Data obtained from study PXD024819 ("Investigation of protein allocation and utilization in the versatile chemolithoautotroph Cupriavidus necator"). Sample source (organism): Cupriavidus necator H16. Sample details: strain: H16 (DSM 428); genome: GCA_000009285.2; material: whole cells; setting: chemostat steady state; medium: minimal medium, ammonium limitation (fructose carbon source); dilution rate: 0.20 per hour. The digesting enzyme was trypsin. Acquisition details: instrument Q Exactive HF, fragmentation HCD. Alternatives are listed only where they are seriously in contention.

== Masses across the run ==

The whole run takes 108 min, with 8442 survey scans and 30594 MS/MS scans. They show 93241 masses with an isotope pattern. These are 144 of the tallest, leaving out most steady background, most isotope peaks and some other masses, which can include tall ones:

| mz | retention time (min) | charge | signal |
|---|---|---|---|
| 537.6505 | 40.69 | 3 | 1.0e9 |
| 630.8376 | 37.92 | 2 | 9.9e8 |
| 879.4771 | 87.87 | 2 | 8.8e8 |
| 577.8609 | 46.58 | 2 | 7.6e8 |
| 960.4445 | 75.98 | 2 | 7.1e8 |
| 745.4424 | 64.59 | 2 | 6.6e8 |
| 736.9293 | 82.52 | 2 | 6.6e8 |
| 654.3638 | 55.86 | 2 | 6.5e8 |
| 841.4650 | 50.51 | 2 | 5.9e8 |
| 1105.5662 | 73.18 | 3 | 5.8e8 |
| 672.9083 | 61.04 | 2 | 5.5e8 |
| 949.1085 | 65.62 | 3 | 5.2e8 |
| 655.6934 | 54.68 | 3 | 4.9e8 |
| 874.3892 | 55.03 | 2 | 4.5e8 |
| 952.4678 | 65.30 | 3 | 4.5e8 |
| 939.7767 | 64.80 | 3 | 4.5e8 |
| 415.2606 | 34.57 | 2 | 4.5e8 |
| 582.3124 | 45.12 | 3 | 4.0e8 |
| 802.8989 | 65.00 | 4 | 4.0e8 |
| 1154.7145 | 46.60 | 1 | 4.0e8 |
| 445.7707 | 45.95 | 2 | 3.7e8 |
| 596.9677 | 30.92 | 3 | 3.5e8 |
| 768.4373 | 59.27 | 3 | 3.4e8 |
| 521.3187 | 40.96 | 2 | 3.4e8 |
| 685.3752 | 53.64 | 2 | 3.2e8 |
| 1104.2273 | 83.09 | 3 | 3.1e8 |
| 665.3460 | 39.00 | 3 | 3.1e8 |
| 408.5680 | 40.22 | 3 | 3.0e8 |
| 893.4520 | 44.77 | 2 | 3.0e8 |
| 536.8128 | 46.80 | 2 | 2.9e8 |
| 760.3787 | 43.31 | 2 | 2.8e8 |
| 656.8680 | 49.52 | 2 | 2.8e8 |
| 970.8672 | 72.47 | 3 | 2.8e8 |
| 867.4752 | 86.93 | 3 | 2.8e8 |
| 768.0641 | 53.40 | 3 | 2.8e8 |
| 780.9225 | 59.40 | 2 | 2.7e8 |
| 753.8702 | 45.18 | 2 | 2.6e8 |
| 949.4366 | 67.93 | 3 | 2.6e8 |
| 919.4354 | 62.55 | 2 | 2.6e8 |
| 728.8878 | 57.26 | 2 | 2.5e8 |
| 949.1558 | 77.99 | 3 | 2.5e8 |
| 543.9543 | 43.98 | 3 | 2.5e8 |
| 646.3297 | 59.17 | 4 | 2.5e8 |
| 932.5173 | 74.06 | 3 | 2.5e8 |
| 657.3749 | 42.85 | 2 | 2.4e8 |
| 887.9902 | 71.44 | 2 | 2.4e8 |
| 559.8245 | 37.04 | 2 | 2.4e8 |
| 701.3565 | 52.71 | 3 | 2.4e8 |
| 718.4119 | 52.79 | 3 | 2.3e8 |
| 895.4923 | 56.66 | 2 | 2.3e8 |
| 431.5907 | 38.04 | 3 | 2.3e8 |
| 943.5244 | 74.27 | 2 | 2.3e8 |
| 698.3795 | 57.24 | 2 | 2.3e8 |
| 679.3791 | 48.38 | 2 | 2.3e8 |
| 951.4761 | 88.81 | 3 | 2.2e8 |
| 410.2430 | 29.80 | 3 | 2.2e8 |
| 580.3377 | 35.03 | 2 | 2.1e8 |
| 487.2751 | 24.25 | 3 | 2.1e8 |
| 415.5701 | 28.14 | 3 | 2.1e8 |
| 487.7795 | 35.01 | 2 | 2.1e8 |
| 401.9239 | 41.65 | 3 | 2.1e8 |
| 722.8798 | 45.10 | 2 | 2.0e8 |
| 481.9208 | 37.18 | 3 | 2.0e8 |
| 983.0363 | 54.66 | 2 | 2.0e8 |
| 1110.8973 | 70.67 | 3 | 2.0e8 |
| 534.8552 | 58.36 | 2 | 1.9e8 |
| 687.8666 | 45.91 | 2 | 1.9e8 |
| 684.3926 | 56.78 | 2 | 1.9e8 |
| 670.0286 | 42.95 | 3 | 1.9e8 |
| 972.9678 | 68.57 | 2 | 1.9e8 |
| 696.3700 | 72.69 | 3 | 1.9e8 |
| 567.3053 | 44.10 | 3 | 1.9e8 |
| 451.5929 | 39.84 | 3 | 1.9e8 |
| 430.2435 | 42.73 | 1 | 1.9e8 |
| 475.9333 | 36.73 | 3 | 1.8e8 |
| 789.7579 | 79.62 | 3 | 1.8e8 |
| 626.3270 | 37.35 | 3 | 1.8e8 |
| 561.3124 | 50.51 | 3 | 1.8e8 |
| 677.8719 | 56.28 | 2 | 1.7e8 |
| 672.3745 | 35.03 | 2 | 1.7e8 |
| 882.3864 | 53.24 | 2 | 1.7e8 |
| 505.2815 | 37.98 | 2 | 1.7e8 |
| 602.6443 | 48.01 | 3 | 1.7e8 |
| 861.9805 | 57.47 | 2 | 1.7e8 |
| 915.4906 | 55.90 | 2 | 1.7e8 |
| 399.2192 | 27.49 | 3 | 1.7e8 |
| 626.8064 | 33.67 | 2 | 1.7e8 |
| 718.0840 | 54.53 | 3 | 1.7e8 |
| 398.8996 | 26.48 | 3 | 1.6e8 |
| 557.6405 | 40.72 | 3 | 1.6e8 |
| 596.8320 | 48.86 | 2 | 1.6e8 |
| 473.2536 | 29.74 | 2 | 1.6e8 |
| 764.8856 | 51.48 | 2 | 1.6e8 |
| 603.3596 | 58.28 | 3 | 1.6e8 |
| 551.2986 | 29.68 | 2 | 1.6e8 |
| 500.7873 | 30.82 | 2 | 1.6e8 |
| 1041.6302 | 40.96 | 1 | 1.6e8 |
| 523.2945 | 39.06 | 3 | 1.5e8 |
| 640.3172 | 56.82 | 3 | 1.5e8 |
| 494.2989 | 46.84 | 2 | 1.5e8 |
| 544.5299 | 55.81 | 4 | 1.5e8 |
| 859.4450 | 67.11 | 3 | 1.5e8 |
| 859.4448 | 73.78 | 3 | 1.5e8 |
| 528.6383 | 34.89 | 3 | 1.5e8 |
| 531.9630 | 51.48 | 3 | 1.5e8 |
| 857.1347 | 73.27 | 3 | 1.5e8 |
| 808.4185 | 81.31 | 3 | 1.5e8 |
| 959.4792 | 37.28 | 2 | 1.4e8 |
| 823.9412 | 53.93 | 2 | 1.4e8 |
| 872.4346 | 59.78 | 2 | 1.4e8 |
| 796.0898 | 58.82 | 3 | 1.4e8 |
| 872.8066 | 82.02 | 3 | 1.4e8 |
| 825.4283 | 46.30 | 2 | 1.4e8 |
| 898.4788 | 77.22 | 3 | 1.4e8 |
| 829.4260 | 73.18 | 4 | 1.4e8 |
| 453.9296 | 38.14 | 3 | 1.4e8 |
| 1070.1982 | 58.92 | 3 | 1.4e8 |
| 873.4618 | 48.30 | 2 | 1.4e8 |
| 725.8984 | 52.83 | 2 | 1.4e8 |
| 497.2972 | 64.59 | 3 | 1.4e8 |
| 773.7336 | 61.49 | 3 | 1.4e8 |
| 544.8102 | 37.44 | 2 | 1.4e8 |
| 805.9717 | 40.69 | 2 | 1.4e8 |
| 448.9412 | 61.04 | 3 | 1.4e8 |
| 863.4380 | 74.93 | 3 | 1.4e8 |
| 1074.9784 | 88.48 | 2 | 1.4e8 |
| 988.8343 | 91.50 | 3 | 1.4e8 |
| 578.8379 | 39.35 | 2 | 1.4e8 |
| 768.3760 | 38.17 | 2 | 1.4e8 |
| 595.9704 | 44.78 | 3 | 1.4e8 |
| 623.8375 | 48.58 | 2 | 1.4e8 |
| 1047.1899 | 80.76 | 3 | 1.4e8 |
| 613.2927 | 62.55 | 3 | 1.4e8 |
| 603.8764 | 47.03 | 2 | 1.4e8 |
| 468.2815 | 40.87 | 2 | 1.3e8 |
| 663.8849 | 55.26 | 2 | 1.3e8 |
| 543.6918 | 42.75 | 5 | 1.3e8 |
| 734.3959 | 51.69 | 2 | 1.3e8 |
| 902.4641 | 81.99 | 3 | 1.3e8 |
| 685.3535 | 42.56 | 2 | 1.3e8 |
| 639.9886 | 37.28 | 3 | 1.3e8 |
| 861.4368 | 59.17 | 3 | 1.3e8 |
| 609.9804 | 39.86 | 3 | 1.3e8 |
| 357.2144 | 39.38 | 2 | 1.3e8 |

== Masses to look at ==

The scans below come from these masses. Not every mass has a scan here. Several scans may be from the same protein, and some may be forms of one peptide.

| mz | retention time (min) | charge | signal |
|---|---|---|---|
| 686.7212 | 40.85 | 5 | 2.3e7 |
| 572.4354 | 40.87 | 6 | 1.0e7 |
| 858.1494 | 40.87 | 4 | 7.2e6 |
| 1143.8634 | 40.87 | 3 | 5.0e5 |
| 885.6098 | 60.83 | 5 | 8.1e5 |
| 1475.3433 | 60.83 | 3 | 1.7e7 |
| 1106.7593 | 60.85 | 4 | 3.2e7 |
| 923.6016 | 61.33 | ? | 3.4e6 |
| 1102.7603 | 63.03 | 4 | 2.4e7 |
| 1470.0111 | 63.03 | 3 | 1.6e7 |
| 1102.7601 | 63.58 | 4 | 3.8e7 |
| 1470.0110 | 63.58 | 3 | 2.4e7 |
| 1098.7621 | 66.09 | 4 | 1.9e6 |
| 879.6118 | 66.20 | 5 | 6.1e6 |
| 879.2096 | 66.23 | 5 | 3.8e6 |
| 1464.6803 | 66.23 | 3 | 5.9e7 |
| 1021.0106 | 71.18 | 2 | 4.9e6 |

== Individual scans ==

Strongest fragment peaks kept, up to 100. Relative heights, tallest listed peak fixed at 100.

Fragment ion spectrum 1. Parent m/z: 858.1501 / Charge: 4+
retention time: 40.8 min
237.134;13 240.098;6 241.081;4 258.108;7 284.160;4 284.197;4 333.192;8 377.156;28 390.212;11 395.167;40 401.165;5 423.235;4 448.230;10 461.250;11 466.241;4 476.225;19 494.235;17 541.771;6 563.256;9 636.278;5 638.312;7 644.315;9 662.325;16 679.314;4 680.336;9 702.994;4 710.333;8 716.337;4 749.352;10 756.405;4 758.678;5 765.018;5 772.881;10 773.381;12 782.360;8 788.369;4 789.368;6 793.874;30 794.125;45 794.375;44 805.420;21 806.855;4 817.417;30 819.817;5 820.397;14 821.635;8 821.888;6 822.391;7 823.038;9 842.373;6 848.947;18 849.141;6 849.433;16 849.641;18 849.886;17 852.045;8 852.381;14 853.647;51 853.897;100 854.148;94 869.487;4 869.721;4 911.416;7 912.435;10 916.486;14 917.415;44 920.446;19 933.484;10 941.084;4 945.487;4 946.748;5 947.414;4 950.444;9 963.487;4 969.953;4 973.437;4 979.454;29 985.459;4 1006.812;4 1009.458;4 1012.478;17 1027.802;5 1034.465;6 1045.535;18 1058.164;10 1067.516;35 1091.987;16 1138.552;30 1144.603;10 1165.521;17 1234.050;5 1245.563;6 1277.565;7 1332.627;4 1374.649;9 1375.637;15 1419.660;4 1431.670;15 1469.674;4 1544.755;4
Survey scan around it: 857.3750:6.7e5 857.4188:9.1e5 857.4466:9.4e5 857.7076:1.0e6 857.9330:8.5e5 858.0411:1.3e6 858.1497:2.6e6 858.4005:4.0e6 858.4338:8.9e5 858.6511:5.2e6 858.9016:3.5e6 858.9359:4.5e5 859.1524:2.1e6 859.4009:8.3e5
Top hit: EQHVSVPVSHFDEDKFESGHAFDGSSIAGWK (99%)
Assignments:
333.192	y2 +WK
390.212	y3 +G
461.250	y4 +A
805.420	y8
920.446	y9 +D
1067.516	y10 +F
1138.552	y11 +A
638.312	y12^2+ +H
1332.627	y13 +G
1419.660	y14 +S
710.333	y14^2+
912.435	y17^2+ +KFE
969.953	y18^2+ +D
1034.465	y19^2+ +E
1091.987	y20^2+ +D
1165.521	y21^2+ +F
1234.050	y22^2+ +H
823.038	y22^3+
1277.565	y23^2+ +S
852.045	y23^3+
1375.637	y25^2+ +PV
917.415	y25^3+
950.444	y26^3+ +V
979.454	y27^3+ +S
1012.478	y28^3+ +V
1058.164	y29^3+ +H
793.874	y29^4+
258.108	b2 +EQ
395.167	b3 +H
494.235	b4 +V
680.336	b6 +SV
963.487	b9 +PVS
240.098	b2-H2O
241.081	b2-NH3
377.156	b3-H2O
476.225	b4-H2O
563.256	b5-H2O
662.325	b6-H2O
541.771	b10-H2O^2+
466.241	a4
853.647	prec-H2O^4+
853.897	prec-NH3^4+
237.134	HV internal
284.160	SVP internal
423.235	HVSV internal
794.125	y29^4+ 13C
794.375	y29^4+ 13C2
852.381	y23^3+ 13C
854.148	prec-NH3^4+ 13C

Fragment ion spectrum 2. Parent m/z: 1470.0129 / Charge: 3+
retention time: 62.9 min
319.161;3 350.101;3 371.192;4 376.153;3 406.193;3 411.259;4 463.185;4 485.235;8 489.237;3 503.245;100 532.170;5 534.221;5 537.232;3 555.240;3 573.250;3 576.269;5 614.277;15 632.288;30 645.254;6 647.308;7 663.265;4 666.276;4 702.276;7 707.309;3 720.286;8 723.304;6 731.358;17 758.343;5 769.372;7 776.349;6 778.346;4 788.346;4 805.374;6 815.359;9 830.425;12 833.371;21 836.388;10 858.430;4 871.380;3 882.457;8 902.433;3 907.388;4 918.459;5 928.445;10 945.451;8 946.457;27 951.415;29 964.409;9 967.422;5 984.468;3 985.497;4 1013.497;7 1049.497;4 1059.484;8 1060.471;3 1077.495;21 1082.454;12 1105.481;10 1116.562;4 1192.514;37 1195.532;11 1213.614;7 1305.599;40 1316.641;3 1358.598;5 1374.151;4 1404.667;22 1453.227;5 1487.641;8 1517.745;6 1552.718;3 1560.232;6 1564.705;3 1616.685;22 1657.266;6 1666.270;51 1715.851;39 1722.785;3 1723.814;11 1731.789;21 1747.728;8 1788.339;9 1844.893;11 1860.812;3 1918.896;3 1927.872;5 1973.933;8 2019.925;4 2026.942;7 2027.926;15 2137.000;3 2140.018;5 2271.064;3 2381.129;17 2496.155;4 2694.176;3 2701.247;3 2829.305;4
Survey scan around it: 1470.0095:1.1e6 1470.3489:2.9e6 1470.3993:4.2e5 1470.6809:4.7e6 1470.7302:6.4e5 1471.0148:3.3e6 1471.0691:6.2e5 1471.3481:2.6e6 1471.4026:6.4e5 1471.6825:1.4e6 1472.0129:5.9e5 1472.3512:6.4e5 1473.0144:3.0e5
Top hit: GIEASDM[Oxidation]LLMPDSNTAHIDPFYEEPTLVLSC[Carbamidomethyl]DVVEPSDGK (99%)
Assignments:
319.161	y3 +DGK
406.193	y4 +S
503.245	y5 +P
632.288	y6 +E
731.358	y7 +V
830.425	y8 +V
945.451	y9 +D
1105.481	y10 +C[Carbamidomethyl]
1192.514	y11 +S
1305.599	y12 +L
1404.667	y13 +V
1517.745	y14 +L
1715.851	y16 +PT
858.430	y16^2+
1844.893	y17 +E
1973.933	y18 +E
2137.000	y19 +Y
2381.129	y21 +PF
2496.155	y22 +D
1560.232	y28^2+
1666.270	y30^2+ +PD
1731.789	y31^2+ +M
1788.339	y32^2+ +L
371.192	b4
573.250	b6 +SD
720.286	b7 +M[Oxidation]
833.371	b8 +L
946.457	b9 +L
1077.495	b10 +M
485.235	y5-H2O
614.277	y6-H2O
1657.266	y30-H2O^2+
1722.785	y31-H2O^2+
555.240	b6-H2O
702.276	b7-H2O
769.372	b8-CH4SO
815.359	b8-H2O
882.457	b9-CH4SO
928.445	b9-H2O
1013.497	b10-CH4SO
1059.484	b10-H2O
1358.598	b13-H2O
805.374	a8
918.459	a9
1049.497	a10
350.101	SDM[Oxidation] internal
376.153	DM[Oxidation]L internal
411.259	PTLV internal
463.185	SDM[Oxidation]L internal
489.237	DM[Oxidation]LL internal
537.232	PFYE internal
666.276	PFYEE internal

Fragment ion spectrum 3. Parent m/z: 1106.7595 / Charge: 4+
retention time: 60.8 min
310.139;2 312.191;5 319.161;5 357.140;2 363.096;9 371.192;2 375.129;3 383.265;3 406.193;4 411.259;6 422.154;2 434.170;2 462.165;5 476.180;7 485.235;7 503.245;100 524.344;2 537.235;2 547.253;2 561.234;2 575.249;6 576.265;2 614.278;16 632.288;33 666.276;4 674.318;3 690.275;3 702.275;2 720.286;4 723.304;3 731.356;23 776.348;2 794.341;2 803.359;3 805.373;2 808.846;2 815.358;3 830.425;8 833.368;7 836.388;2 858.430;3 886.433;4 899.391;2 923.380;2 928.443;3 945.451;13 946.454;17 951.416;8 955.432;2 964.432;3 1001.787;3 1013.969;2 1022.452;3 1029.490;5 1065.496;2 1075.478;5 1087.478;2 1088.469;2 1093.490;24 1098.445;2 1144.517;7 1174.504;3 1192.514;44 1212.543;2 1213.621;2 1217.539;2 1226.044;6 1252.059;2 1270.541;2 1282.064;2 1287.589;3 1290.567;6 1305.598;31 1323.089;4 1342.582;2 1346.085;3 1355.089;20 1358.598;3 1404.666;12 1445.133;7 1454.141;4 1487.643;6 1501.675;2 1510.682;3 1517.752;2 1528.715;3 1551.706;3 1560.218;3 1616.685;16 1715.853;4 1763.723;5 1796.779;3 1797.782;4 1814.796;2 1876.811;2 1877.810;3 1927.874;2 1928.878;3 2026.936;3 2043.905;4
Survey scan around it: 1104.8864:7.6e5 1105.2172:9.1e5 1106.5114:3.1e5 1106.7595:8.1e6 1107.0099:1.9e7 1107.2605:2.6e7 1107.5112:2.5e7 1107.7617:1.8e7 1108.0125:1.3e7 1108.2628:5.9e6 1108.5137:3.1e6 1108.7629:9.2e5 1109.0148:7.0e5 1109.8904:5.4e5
Against scan 2, the neutral mass is about 15.99 Da heavier. The peaks in common include scan 2's y8, y9, y11, y12, y13, y14, y16 and y16^2+. Shifted by that mass: scan 2's b10 to 1093.490.
Top hit: GIEASDM[Oxidation]LLM[Oxidation]PDSNTAHIDPFYEEPTLVLSC[Carbamidomethyl]DVVEPSDGK (99%)
Assignments:
319.161	y3 +DGK
406.193	y4 +S
503.245	y5 +P
632.288	y6 +E
731.356	y7 +V
830.425	y8 +V
945.451	y9 +D
1192.514	y11 +SC[Carbamidomethyl]
1305.598	y12 +L
1404.666	y13 +V
1517.752	y14 +L
1715.853	y16 +PT
858.430	y16^2+
371.192	b4
720.286	b7 +SDM[Oxidation]
833.368	b8 +L
946.454	b9 +L
1093.490	b10 +M[Oxidation]
1928.878	b18
2043.905	b19 +D
1022.452	b19^2+
1144.517	b21^2+ +PF
1226.044	b22^2+ +Y
1290.567	b23^2+ +E
1355.089	b24^2+ +E
1454.141	b26^2+ +PT
1510.682	b27^2+ +L
1560.218	b28^2+ +V
485.235	y5-H2O
614.278	y6-H2O
1087.478	y10-H2O
1174.504	y11-H2O
1287.589	y12-H2O
702.275	b7-H2O
815.358	b8-H2O
928.443	b9-H2O
1029.490	b10-CH4SO
1075.478	b10-H2O
899.391	b17-H2O^2+
1217.539	b22-NH3^2+
1282.064	b23-NH3^2+
1346.085	b24-H2O^2+
1445.133	b26-H2O^2+
1501.675	b27-H2O^2+
1551.706	b28-NH3^2+
805.373	a8
1065.496	a10
312.191	PTL internal
357.140	PSDG internal
363.096	SC[Carbamidomethyl]D internal
411.259	PTLV internal
422.154	YEE internal
462.165	SC[Carbamidomethyl]DV internal
476.180	LSC[Carbamidomethyl]D internal
524.344	PTLVL internal
537.235	PFYE internal
666.276	PFYEE internal

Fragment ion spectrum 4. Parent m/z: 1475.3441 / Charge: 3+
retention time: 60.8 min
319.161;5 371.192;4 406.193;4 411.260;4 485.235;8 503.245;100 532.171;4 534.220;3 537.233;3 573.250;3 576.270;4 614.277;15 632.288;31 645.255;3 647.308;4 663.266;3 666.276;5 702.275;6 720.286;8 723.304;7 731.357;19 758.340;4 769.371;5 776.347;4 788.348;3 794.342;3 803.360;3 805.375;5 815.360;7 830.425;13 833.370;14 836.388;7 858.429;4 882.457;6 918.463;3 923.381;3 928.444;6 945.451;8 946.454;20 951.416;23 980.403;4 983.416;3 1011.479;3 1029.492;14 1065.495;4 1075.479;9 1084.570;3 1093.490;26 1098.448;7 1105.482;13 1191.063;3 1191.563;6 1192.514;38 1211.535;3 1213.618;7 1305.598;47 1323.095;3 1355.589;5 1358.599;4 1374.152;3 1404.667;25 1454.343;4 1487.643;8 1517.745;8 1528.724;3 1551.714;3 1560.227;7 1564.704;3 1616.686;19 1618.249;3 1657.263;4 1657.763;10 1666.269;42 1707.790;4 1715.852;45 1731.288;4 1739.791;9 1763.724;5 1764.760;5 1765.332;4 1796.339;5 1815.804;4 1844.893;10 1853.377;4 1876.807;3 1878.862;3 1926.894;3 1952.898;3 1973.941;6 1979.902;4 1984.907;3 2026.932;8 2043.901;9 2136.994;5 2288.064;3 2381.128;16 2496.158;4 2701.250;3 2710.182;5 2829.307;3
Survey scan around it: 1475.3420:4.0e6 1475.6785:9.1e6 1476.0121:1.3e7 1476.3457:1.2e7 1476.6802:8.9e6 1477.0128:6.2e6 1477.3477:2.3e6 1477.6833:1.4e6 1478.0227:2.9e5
Same neutral mass as scan 3, at another charge and at about the same time. The peaks in common include that scan's y8, y9, y11, y12, y13, y14, y16 and y16^2+.
Top hit: GIEASDM[Oxidation]LLM[Oxidation]PDSNTAHIDPFYEEPTLVLSC[Carbamidomethyl]DVVEPSDGK (99%)
Assignments:
319.161	y3 +DGK
406.193	y4 +S
503.245	y5 +P
632.288	y6 +E
731.357	y7 +V
830.425	y8 +V
945.451	y9 +D
1105.482	y10 +C[Carbamidomethyl]
1192.514	y11 +S
1305.598	y12 +L
1404.667	y13 +V
1517.745	y14 +L
1715.852	y16 +PT
858.429	y16^2+
1844.893	y17 +E
1973.941	y18 +E
2136.994	y19 +Y
2381.128	y21 +PF
1191.063	y21^2+
2496.158	y22 +D
1666.269	y30^2+
1739.791	y31^2+ +M[Oxidation]
1796.339	y32^2+ +L
371.192	b4
573.250	b6 +SD
720.286	b7 +M[Oxidation]
833.370	b8 +L
946.454	b9 +L
1093.490	b10 +M[Oxidation]
2043.901	b19
1560.227	b28^2+
485.235	y5-H2O
614.277	y6-H2O
1657.263	y30-H2O^2+
1657.763	y30-NH3^2+
1707.790	y31-CH4SO^2+
702.275	b7-H2O
769.371	b8-CH4SO
815.360	b8-H2O
882.457	b9-CH4SO
928.444	b9-H2O
1029.492	b10-CH4SO
1075.479	b10-H2O
1979.902	b19-CH4SO
1731.288	b31-H2O^2+
805.375	a8
918.463	a9
1065.495	a10
411.260	PTLV internal
537.233	PFYE internal
666.276	PFYEE internal
1191.563	y21^2+ 13C

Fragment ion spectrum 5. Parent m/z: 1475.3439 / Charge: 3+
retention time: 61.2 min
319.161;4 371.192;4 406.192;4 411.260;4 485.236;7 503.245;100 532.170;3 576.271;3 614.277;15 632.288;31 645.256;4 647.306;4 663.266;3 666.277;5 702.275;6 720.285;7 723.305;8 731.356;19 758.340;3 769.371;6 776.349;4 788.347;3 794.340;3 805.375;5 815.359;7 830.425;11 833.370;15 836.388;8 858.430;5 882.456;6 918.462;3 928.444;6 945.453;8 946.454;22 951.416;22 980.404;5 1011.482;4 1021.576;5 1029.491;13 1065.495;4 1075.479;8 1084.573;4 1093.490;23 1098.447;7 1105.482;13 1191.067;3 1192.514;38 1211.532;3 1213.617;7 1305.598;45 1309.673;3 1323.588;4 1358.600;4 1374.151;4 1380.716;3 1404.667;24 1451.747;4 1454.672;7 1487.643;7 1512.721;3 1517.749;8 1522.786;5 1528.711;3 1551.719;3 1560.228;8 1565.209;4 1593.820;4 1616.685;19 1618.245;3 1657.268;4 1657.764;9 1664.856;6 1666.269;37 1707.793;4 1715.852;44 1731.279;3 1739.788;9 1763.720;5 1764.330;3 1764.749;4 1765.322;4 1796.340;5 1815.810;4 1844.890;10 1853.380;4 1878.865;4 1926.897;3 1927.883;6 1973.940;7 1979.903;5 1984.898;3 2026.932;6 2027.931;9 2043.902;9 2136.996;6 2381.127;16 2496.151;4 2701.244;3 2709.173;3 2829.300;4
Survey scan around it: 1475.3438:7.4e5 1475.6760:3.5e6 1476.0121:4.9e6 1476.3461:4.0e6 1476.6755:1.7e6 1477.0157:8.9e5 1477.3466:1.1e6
Same precursor as scan 4 and at about the same time. Shared peaks include scan 4's y18, y19, y21, y21^2+, y22, y30^2+, y31^2+ and y32^2+.
Top hit: GIEASDM[Oxidation]LLM[Oxidation]PDSNTAHIDPFYEEPTLVLSC[Carbamidomethyl]DVVEPSDGK (99%)
Assignments:
319.161	y3 +DGK
406.192	y4 +S
503.245	y5 +P
632.288	y6 +E
731.356	y7 +V
830.425	y8 +V
945.453	y9 +D
1105.482	y10 +C[Carbamidomethyl]
1192.514	y11 +S
1305.598	y12 +L
1404.667	y13 +V
1517.749	y14 +L
1715.852	y16 +PT
858.430	y16^2+
1844.890	y17 +E
1973.940	y18 +E
2136.996	y19 +Y
2381.127	y21 +PF
1191.067	y21^2+
2496.151	y22 +D
1666.269	y30^2+
1739.788	y31^2+ +M[Oxidation]
1796.340	y32^2+ +L
371.192	b4
720.285	b7 +SDM[Oxidation]
833.370	b8 +L
946.454	b9 +L
1093.490	b10 +M[Oxidation]
2043.902	b19
2709.173	b24
485.236	y5-H2O
614.277	y6-H2O
1657.268	y30-H2O^2+
1657.764	y30-NH3^2+
1707.793	y31-CH4SO^2+
1764.330	y32-CH4SO^2+
702.275	b7-H2O
769.371	b8-CH4SO
815.359	b8-H2O
882.456	b9-CH4SO
928.444	b9-H2O
1029.491	b10-CH4SO
1075.479	b10-H2O
1979.903	b19-CH4SO
1731.279	b31-H2O^2+
805.375	a8
918.462	a9
1065.495	a10
411.260	PTLV internal
666.277	PFYEE internal

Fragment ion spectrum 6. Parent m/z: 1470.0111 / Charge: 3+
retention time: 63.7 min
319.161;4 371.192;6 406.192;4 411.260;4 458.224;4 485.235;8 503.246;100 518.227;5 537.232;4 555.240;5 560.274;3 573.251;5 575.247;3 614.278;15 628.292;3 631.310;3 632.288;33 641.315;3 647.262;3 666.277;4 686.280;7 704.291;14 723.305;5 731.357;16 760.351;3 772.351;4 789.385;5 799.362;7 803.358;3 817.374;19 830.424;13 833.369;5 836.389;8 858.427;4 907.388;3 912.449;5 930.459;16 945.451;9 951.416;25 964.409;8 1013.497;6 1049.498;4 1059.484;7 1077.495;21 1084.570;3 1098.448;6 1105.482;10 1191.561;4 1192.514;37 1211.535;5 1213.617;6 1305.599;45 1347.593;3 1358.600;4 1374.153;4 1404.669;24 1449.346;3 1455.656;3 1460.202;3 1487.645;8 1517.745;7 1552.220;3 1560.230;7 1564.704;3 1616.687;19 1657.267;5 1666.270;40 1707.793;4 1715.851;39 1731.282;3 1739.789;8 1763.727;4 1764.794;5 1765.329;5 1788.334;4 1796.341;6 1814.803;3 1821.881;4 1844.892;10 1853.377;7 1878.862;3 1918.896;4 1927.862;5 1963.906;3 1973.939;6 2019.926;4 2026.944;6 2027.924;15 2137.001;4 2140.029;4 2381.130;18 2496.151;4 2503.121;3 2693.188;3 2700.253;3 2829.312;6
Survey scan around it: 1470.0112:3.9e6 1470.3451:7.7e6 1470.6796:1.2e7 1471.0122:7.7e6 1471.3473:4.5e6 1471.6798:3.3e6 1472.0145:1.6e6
The same precursor as scan 2. A modification may sit on another residue here, which would move the fragments between the two sites. Shared peaks include that scan's y16^2+, y17, y18, y19, y21, y22, y28^2+ and y30^2+.
Top hit: GIEASDMLLM[Oxidation]PDSNTAHIDPFYEEPTLVLSC[Carbamidomethyl]DVVEPSDGK (99%)
Assignments:
319.161	y3 +DGK
406.192	y4 +S
503.246	y5 +P
632.288	y6 +E
731.357	y7 +V
830.424	y8 +V
945.451	y9 +D
1105.482	y10 +C[Carbamidomethyl]
1192.514	y11 +S
1305.599	y12 +L
1404.669	y13 +V
1517.745	y14 +L
1715.851	y16 +PT
858.427	y16^2+
1844.892	y17 +E
1973.939	y18 +E
2137.001	y19 +Y
2381.130	y21 +PF
2496.151	y22 +D
1560.230	y28^2+
1666.270	y30^2+ +PD
1739.789	y31^2+ +M[Oxidation]
1796.341	y32^2+ +L
371.192	b4
458.224	b5 +S
573.251	b6 +D
704.291	b7 +M
817.374	b8 +L
930.459	b9 +L
1077.495	b10 +M[Oxidation]
2693.188	b24
1552.220	b28^2+
485.235	y5-H2O
614.278	y6-H2O
1657.267	y30-H2O^2+
1707.793	y31-CH4SO^2+
1731.282	y31-NH3^2+
555.240	b6-H2O
686.280	b7-H2O
799.362	b8-H2O
912.449	b9-H2O
1013.497	b10-CH4SO
1059.484	b10-H2O
1358.600	b13-H2O
1963.906	b19-CH4SO
789.385	a8
1049.498	a10
411.260	PTLV internal
537.232	PFYE internal
666.277	PFYEE internal

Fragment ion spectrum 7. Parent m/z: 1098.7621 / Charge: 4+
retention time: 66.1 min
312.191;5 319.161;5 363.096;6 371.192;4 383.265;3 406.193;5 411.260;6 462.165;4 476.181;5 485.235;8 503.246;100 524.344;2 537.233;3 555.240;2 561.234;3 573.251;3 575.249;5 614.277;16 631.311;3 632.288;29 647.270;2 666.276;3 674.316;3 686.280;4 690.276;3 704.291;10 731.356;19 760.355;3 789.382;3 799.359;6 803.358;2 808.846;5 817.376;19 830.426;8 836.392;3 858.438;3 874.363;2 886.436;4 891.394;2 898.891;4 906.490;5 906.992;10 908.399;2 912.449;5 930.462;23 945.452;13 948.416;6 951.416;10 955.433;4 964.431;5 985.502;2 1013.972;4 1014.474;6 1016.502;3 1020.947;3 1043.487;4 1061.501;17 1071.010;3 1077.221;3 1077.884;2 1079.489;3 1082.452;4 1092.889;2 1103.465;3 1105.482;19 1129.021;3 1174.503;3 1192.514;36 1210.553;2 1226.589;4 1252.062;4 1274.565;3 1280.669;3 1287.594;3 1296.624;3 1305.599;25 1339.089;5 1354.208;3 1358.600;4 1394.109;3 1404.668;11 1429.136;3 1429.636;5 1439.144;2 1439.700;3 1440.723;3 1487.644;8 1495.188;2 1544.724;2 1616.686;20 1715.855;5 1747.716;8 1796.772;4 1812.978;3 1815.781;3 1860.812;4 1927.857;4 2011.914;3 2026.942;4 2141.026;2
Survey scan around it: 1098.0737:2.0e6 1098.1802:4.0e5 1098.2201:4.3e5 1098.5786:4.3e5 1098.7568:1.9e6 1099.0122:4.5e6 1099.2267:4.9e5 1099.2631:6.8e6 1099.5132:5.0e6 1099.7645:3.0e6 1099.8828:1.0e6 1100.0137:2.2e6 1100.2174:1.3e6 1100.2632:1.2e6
Compared with scan 6, this peptide measures about 15.99 Da lighter. Recurring here: that scan's y7, y8, y9, y10, y11, y12, y13 and y16. Shifted by that mass: scan 6's b10 to 1061.501.
Top hit: GIEASDMLLMPDSNTAHIDPFYEEPTLVLSC[Carbamidomethyl]DVVEPSDGK (99%)
Assignments:
319.161	y3 +DGK
406.193	y4 +S
503.246	y5 +P
632.288	y6 +E
731.356	y7 +V
830.426	y8 +V
945.452	y9 +D
1105.482	y10 +C[Carbamidomethyl]
1192.514	y11 +S
1305.599	y12 +L
1404.668	y13 +V
1715.855	y16 +PTL
371.192	b4
573.251	b6 +SD
704.291	b7 +M
817.376	b8 +L
930.462	b9 +L
1061.501	b10 +M
2011.914	b19
1274.565	b23^2+
1339.089	b24^2+ +E
485.235	y5-H2O
614.277	y6-H2O
1174.503	y11-H2O
1287.594	y12-H2O
555.240	b6-H2O
686.280	b7-H2O
799.359	b8-H2O
912.449	b9-H2O
1043.487	b10-H2O
1429.136	b26-H2O^2+
1429.636	b26-NH3^2+
789.382	a8
312.191	PTL internal
363.096	SC[Carbamidomethyl]D internal
411.260	PTLV internal
462.165	SC[Carbamidomethyl]DV internal
476.181	LSC[Carbamidomethyl]D internal
524.344	PTLVL internal
537.233	PFYE internal
666.276	PFYEE internal

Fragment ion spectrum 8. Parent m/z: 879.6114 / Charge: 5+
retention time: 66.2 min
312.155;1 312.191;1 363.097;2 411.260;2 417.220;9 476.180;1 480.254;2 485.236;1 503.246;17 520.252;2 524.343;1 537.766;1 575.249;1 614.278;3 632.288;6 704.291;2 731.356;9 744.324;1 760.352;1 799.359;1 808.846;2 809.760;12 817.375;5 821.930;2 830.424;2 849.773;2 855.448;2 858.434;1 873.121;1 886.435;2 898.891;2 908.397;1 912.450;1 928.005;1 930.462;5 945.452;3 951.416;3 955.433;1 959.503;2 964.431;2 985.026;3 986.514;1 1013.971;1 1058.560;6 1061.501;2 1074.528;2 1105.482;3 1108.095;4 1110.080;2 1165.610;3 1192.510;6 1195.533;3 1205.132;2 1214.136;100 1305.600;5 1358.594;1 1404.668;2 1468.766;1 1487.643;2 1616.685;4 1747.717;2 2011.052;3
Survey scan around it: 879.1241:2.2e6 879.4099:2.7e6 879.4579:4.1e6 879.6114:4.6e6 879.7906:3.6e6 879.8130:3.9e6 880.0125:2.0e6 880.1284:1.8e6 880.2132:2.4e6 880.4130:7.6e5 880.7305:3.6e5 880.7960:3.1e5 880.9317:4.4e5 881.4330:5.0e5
Top hit: GIEASDMLLMPDSNTAHIDPFYEEPTLVLSC[Carbamidomethyl]DVVEPSDGK picked at isotope +2 (90%)
Assignments:
503.246	y5
632.288	y6 +E
731.356	y7 +V
830.424	y8 +V
945.452	y9 +D
1105.482	y10 +C[Carbamidomethyl]
1192.510	y11 +S
1305.600	y12 +L
1404.668	y13 +V
858.434	y16^2+ +PTL
704.291	b7
817.375	b8 +L
930.462	b9 +L
1061.501	b10 +M
485.236	y5-H2O
614.278	y6-H2O
799.359	b8-H2O
912.450	b9-H2O
312.191	PTL internal
363.097	SC[Carbamidomethyl]D internal
411.260	PTLV internal
476.180	LSC[Carbamidomethyl]D internal
524.343	PTLVL internal

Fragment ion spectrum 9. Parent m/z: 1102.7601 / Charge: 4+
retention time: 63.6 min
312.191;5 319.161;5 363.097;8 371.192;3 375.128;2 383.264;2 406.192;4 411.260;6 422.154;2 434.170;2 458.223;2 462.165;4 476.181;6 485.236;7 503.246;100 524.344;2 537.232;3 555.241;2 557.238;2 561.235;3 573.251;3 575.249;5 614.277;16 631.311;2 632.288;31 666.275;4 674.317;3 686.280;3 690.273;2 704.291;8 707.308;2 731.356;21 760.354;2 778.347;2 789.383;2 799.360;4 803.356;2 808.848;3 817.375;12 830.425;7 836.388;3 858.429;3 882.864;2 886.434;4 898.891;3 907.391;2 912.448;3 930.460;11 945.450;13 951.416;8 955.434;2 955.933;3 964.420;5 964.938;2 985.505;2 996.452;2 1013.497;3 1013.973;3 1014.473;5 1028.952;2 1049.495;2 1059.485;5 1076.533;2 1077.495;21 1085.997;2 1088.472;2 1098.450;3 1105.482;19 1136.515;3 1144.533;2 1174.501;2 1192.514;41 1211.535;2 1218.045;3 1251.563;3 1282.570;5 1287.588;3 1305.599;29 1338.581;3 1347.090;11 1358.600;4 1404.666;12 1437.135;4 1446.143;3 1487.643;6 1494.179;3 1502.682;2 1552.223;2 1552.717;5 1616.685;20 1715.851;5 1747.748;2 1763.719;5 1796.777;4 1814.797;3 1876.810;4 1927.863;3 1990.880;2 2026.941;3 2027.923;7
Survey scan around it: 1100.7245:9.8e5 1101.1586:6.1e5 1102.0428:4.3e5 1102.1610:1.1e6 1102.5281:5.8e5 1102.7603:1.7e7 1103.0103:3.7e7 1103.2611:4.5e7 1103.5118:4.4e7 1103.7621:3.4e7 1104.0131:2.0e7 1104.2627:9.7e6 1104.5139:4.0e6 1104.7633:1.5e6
Same neutral mass as scan 6, in a different charge state and at about the same time. Shared peaks include that scan's y8, y9, y10, y11, y12, y13, y16 and y16^2+.
Top hit: GIEASDMLLM[Oxidation]PDSNTAHIDPFYEEPTLVLSC[Carbamidomethyl]DVVEPSDGK (99%)
Assignments:
319.161	y3 +DGK
406.192	y4 +S
503.246	y5 +P
632.288	y6 +E
731.356	y7 +V
830.425	y8 +V
945.450	y9 +D
1105.482	y10 +C[Carbamidomethyl]
1192.514	y11 +S
1305.599	y12 +L
1404.666	y13 +V
1715.851	y16 +PTL
858.429	y16^2+
371.192	b4
458.223	b5 +S
573.251	b6 +D
704.291	b7 +M
817.375	b8 +L
930.460	b9 +L
1077.495	b10 +M[Oxidation]
1136.515	b21^2+
1218.045	b22^2+ +Y
1282.570	b23^2+ +E
1347.090	b24^2+ +E
1446.143	b26^2+ +PT
1502.682	b27^2+ +L
1552.223	b28^2+ +V
485.236	y5-H2O
614.277	y6-H2O
1174.501	y11-H2O
1287.588	y12-H2O
555.241	b6-H2O
686.280	b7-H2O
799.360	b8-H2O
912.448	b9-H2O
1013.497	b10-CH4SO
1059.485	b10-H2O
1358.600	b13-H2O
1338.581	b24-NH3^2+
1437.135	b26-H2O^2+
1494.179	b27-NH3^2+
789.383	a8
1049.495	a10
312.191	PTL internal
363.097	SC[Carbamidomethyl]D internal
411.260	PTLV internal
422.154	YEE internal
462.165	SC[Carbamidomethyl]DV internal
476.181	LSC[Carbamidomethyl]D internal
524.344	PTLVL internal
537.232	PFYE internal
666.275	PFYEE internal
1552.717	b28^2+ 13C

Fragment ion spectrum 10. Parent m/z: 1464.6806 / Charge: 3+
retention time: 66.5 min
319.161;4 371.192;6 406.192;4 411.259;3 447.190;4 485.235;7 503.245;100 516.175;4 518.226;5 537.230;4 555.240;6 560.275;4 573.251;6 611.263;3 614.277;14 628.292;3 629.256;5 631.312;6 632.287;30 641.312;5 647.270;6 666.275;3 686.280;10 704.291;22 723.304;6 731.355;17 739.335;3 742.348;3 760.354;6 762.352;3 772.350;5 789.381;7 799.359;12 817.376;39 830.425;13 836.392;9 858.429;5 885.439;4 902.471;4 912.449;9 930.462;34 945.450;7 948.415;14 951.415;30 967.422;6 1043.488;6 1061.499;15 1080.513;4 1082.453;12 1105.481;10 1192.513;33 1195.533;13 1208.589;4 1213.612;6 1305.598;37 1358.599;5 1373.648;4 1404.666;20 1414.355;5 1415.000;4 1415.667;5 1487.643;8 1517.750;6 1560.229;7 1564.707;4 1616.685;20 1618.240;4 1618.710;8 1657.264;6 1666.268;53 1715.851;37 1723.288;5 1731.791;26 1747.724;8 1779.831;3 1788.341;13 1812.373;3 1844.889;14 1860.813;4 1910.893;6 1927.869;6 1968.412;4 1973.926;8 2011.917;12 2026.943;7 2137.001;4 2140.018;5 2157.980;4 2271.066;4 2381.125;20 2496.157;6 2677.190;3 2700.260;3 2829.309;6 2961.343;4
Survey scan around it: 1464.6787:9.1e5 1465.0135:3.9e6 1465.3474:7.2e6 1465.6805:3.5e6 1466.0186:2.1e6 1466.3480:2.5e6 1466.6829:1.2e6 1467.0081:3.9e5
The same neutral mass as scan 7, in a different charge state and at about the same time. Shared peaks include that scan's y7, y8, y9, y10, y11, y12, y13 and y16.
Top hit: GIEASDMLLMPDSNTAHIDPFYEEPTLVLSC[Carbamidomethyl]DVVEPSDGK (99%)
Assignments:
319.161	y3 +DGK
406.192	y4 +S
503.245	y5 +P
632.287	y6 +E
731.355	y7 +V
830.425	y8 +V
945.450	y9 +D
1105.481	y10 +C[Carbamidomethyl]
1192.513	y11 +S
1305.598	y12 +L
1404.666	y13 +V
1517.750	y14 +L
1715.851	y16 +PT
858.429	y16^2+
1844.889	y17 +E
1973.926	y18 +E
2137.001	y19 +Y
2381.125	y21 +PF
2496.157	y22 +D
1373.648	y24^2+ +HI
1560.229	y28^2+
1666.268	y30^2+ +PD
1731.791	y31^2+ +M
1788.341	y32^2+ +L
371.192	b4
573.251	b6 +SD
704.291	b7 +M
817.376	b8 +L
930.462	b9 +L
1061.499	b10 +M
2011.917	b19
2677.190	b24
485.235	y5-H2O
614.277	y6-H2O
1657.264	y30-H2O^2+
1723.288	y31-NH3^2+
1779.831	y32-NH3^2+
555.240	b6-H2O
686.280	b7-H2O
799.359	b8-H2O
912.449	b9-H2O
1043.488	b10-H2O
789.381	a8
902.471	a9
411.259	PTLV internal
447.190	SDML internal
537.230	PFYE internal
666.275	PFYEE internal

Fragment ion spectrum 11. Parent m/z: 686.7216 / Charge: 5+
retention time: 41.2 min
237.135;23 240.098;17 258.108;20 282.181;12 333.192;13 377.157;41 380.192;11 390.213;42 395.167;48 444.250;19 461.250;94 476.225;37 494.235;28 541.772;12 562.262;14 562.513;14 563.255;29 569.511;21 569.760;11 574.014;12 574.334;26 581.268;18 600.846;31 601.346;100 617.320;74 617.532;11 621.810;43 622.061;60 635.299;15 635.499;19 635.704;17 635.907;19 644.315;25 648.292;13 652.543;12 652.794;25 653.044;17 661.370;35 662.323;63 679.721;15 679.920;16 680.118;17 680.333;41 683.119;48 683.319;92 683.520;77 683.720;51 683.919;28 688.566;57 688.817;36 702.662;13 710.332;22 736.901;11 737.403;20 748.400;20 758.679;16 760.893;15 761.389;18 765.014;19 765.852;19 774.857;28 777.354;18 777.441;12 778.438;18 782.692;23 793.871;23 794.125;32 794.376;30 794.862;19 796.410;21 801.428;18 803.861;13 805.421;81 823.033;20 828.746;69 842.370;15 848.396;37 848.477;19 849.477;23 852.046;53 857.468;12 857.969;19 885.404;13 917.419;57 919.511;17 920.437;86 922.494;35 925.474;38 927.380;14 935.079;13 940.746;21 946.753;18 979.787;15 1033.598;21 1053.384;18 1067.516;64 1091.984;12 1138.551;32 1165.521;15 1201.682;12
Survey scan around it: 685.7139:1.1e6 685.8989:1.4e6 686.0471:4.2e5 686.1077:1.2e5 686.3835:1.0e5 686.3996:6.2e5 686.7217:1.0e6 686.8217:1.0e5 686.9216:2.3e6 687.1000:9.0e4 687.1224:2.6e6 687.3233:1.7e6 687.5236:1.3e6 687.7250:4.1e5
The same neutral mass as scan 1, at another charge and at about the same time. The peaks in common include that scan's y10, y11, y14^2+, y20^2+, y21^2+, y22^3+, y23^3+ and y25^3+.
Top hit: EQHVSVPVSHFDEDKFESGHAFDGSSIAGWK (99%)
Assignments:
333.192	y2 +WK
390.213	y3 +G
461.250	y4 +A
574.334	y5 +I
661.370	y6 +S
748.400	y7 +S
805.421	y8 +G
1067.516	y10 +FD
1138.551	y11 +A
710.332	y14^2+ +SGH
774.857	y15^2+ +E
848.396	y16^2+ +F
1091.984	y20^2+
1165.521	y21^2+ +F
777.354	y21^3+
823.033	y22^3+ +H
852.046	y23^3+ +S
917.419	y25^3+ +PV
635.299	y29^5+
258.108	b2 +EQ
395.167	b3 +H
494.235	b4 +V
581.268	b5 +S
680.333	b6 +V
803.861	b14^2+
765.852	y15-H2O^2+
240.098	b2-H2O
377.157	b3-H2O
476.225	b4-H2O
563.255	b5-H2O
662.323	b6-H2O
380.192	b7-H2O^2+
541.772	b10-H2O^2+
794.862	b14-H2O^2+
683.119	prec-H2O^5+
683.319	prec-NH3^5+
237.135	HV internal
635.499	y29^5+ 13C
635.704	y29^5+ 13C2
635.907	y29^5+ 13C3
683.520	prec-NH3^5+ 13C
683.720	prec-NH3^5+ 13C2
683.919	prec-NH3^5+ 13C3

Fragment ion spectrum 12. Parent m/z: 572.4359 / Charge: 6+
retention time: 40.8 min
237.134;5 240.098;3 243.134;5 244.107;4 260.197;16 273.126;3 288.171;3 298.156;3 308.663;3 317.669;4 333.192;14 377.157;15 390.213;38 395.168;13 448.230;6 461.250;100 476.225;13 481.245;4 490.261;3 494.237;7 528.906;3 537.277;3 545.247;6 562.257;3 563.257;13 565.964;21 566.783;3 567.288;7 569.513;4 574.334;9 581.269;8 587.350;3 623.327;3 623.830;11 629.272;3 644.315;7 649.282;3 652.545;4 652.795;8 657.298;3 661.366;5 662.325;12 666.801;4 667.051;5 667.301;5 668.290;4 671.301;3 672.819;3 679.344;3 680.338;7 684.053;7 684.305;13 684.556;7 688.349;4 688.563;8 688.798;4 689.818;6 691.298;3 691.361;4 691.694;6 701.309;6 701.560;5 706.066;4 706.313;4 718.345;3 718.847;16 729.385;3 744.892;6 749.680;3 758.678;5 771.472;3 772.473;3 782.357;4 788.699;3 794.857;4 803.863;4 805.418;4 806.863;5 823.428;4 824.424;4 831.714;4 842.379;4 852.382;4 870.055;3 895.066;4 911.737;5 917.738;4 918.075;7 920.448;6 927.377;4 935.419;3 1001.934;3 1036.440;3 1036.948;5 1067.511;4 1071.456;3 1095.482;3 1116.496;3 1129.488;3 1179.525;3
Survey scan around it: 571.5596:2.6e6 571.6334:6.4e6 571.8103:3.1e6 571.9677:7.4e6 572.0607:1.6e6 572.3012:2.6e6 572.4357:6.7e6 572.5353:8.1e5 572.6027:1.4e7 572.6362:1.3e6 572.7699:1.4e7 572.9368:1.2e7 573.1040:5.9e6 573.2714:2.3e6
Same neutral mass as scan 11, in a different charge state and at about the same time. The peaks in common include scan 11's b14^2+, y2, y3, y4, y5, y6, y8 and y10.
Top hit: EQHVSVPVSHFDEDKFESGHAFDGSSIAGWK (90%)
Assignments:
333.192	y2 +WK
390.213	y3 +G
461.250	y4 +A
574.334	y5 +I
661.366	y6 +S
805.418	y8 +GS
920.448	y9 +D
1067.511	y10 +F
395.168	b3 +EQH
494.237	b4 +V
581.269	b5 +S
680.338	b6 +V
803.863	b14^2+
240.098	b2-H2O
377.157	b3-H2O
476.225	b4-H2O
563.257	b5-H2O
662.325	b6-H2O
672.819	b12-H2O^2+
794.857	b14-H2O^2+
237.134	HV internal
244.107	GW internal

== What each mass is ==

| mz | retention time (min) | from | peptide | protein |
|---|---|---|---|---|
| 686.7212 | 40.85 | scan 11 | EQHVSVPVSHFDEDKFESGHAFDGSSIAGWK | glnA1 |
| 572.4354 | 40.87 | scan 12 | EQHVSVPVSHFDEDKFESGHAFDGSSIAGWK | glnA1 |
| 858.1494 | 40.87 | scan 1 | EQHVSVPVSHFDEDKFESGHAFDGSSIAGWK | glnA1 |
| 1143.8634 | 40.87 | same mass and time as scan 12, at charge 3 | EQHVSVPVSHFDEDKFESGHAFDGSSIAGWK | glnA1 |
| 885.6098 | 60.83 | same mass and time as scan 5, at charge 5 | GIEASDM[Oxidation]LLM[Oxidation]PDSNTAHIDPFYEEPTLVLSC[Carbamidomethyl]DVVEPSDGK | glnA1 |
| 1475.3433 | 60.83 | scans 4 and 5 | GIEASDM[Oxidation]LLM[Oxidation]PDSNTAHIDPFYEEPTLVLSC[Carbamidomethyl]DVVEPSDGK | glnA1 |
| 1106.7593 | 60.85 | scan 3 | GIEASDM[Oxidation]LLM[Oxidation]PDSNTAHIDPFYEEPTLVLSC[Carbamidomethyl]DVVEPSDGK | glnA1 |
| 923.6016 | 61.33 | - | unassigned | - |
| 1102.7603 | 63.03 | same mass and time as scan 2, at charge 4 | GIEASDM[Oxidation]LLMPDSNTAHIDPFYEEPTLVLSC[Carbamidomethyl]DVVEPSDGK | glnA1 |
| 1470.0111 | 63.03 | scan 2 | GIEASDM[Oxidation]LLMPDSNTAHIDPFYEEPTLVLSC[Carbamidomethyl]DVVEPSDGK | glnA1 |
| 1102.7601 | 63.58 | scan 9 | GIEASDMLLM[Oxidation]PDSNTAHIDPFYEEPTLVLSC[Carbamidomethyl]DVVEPSDGK | glnA1 |
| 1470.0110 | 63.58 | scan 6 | GIEASDMLLM[Oxidation]PDSNTAHIDPFYEEPTLVLSC[Carbamidomethyl]DVVEPSDGK | glnA1 |
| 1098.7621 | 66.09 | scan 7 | GIEASDMLLMPDSNTAHIDPFYEEPTLVLSC[Carbamidomethyl]DVVEPSDGK | glnA1 |
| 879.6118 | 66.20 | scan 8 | GIEASDMLLMPDSNTAHIDPFYEEPTLVLSC[Carbamidomethyl]DVVEPSDGK picked at isotope +2 | glnA1 |
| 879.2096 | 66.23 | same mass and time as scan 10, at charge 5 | GIEASDMLLMPDSNTAHIDPFYEEPTLVLSC[Carbamidomethyl]DVVEPSDGK | glnA1 |
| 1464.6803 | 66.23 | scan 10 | GIEASDMLLMPDSNTAHIDPFYEEPTLVLSC[Carbamidomethyl]DVVEPSDGK | glnA1 |
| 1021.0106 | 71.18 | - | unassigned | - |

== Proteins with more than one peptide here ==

- Scans 1, 2, 3, 4, 5, 6, 7, 8, 9, 10, 11 and 12: 2 peptides of Glutamine synthetase (glnA1, Q0K990). These scans cover residues 31-101 of its 471 residues.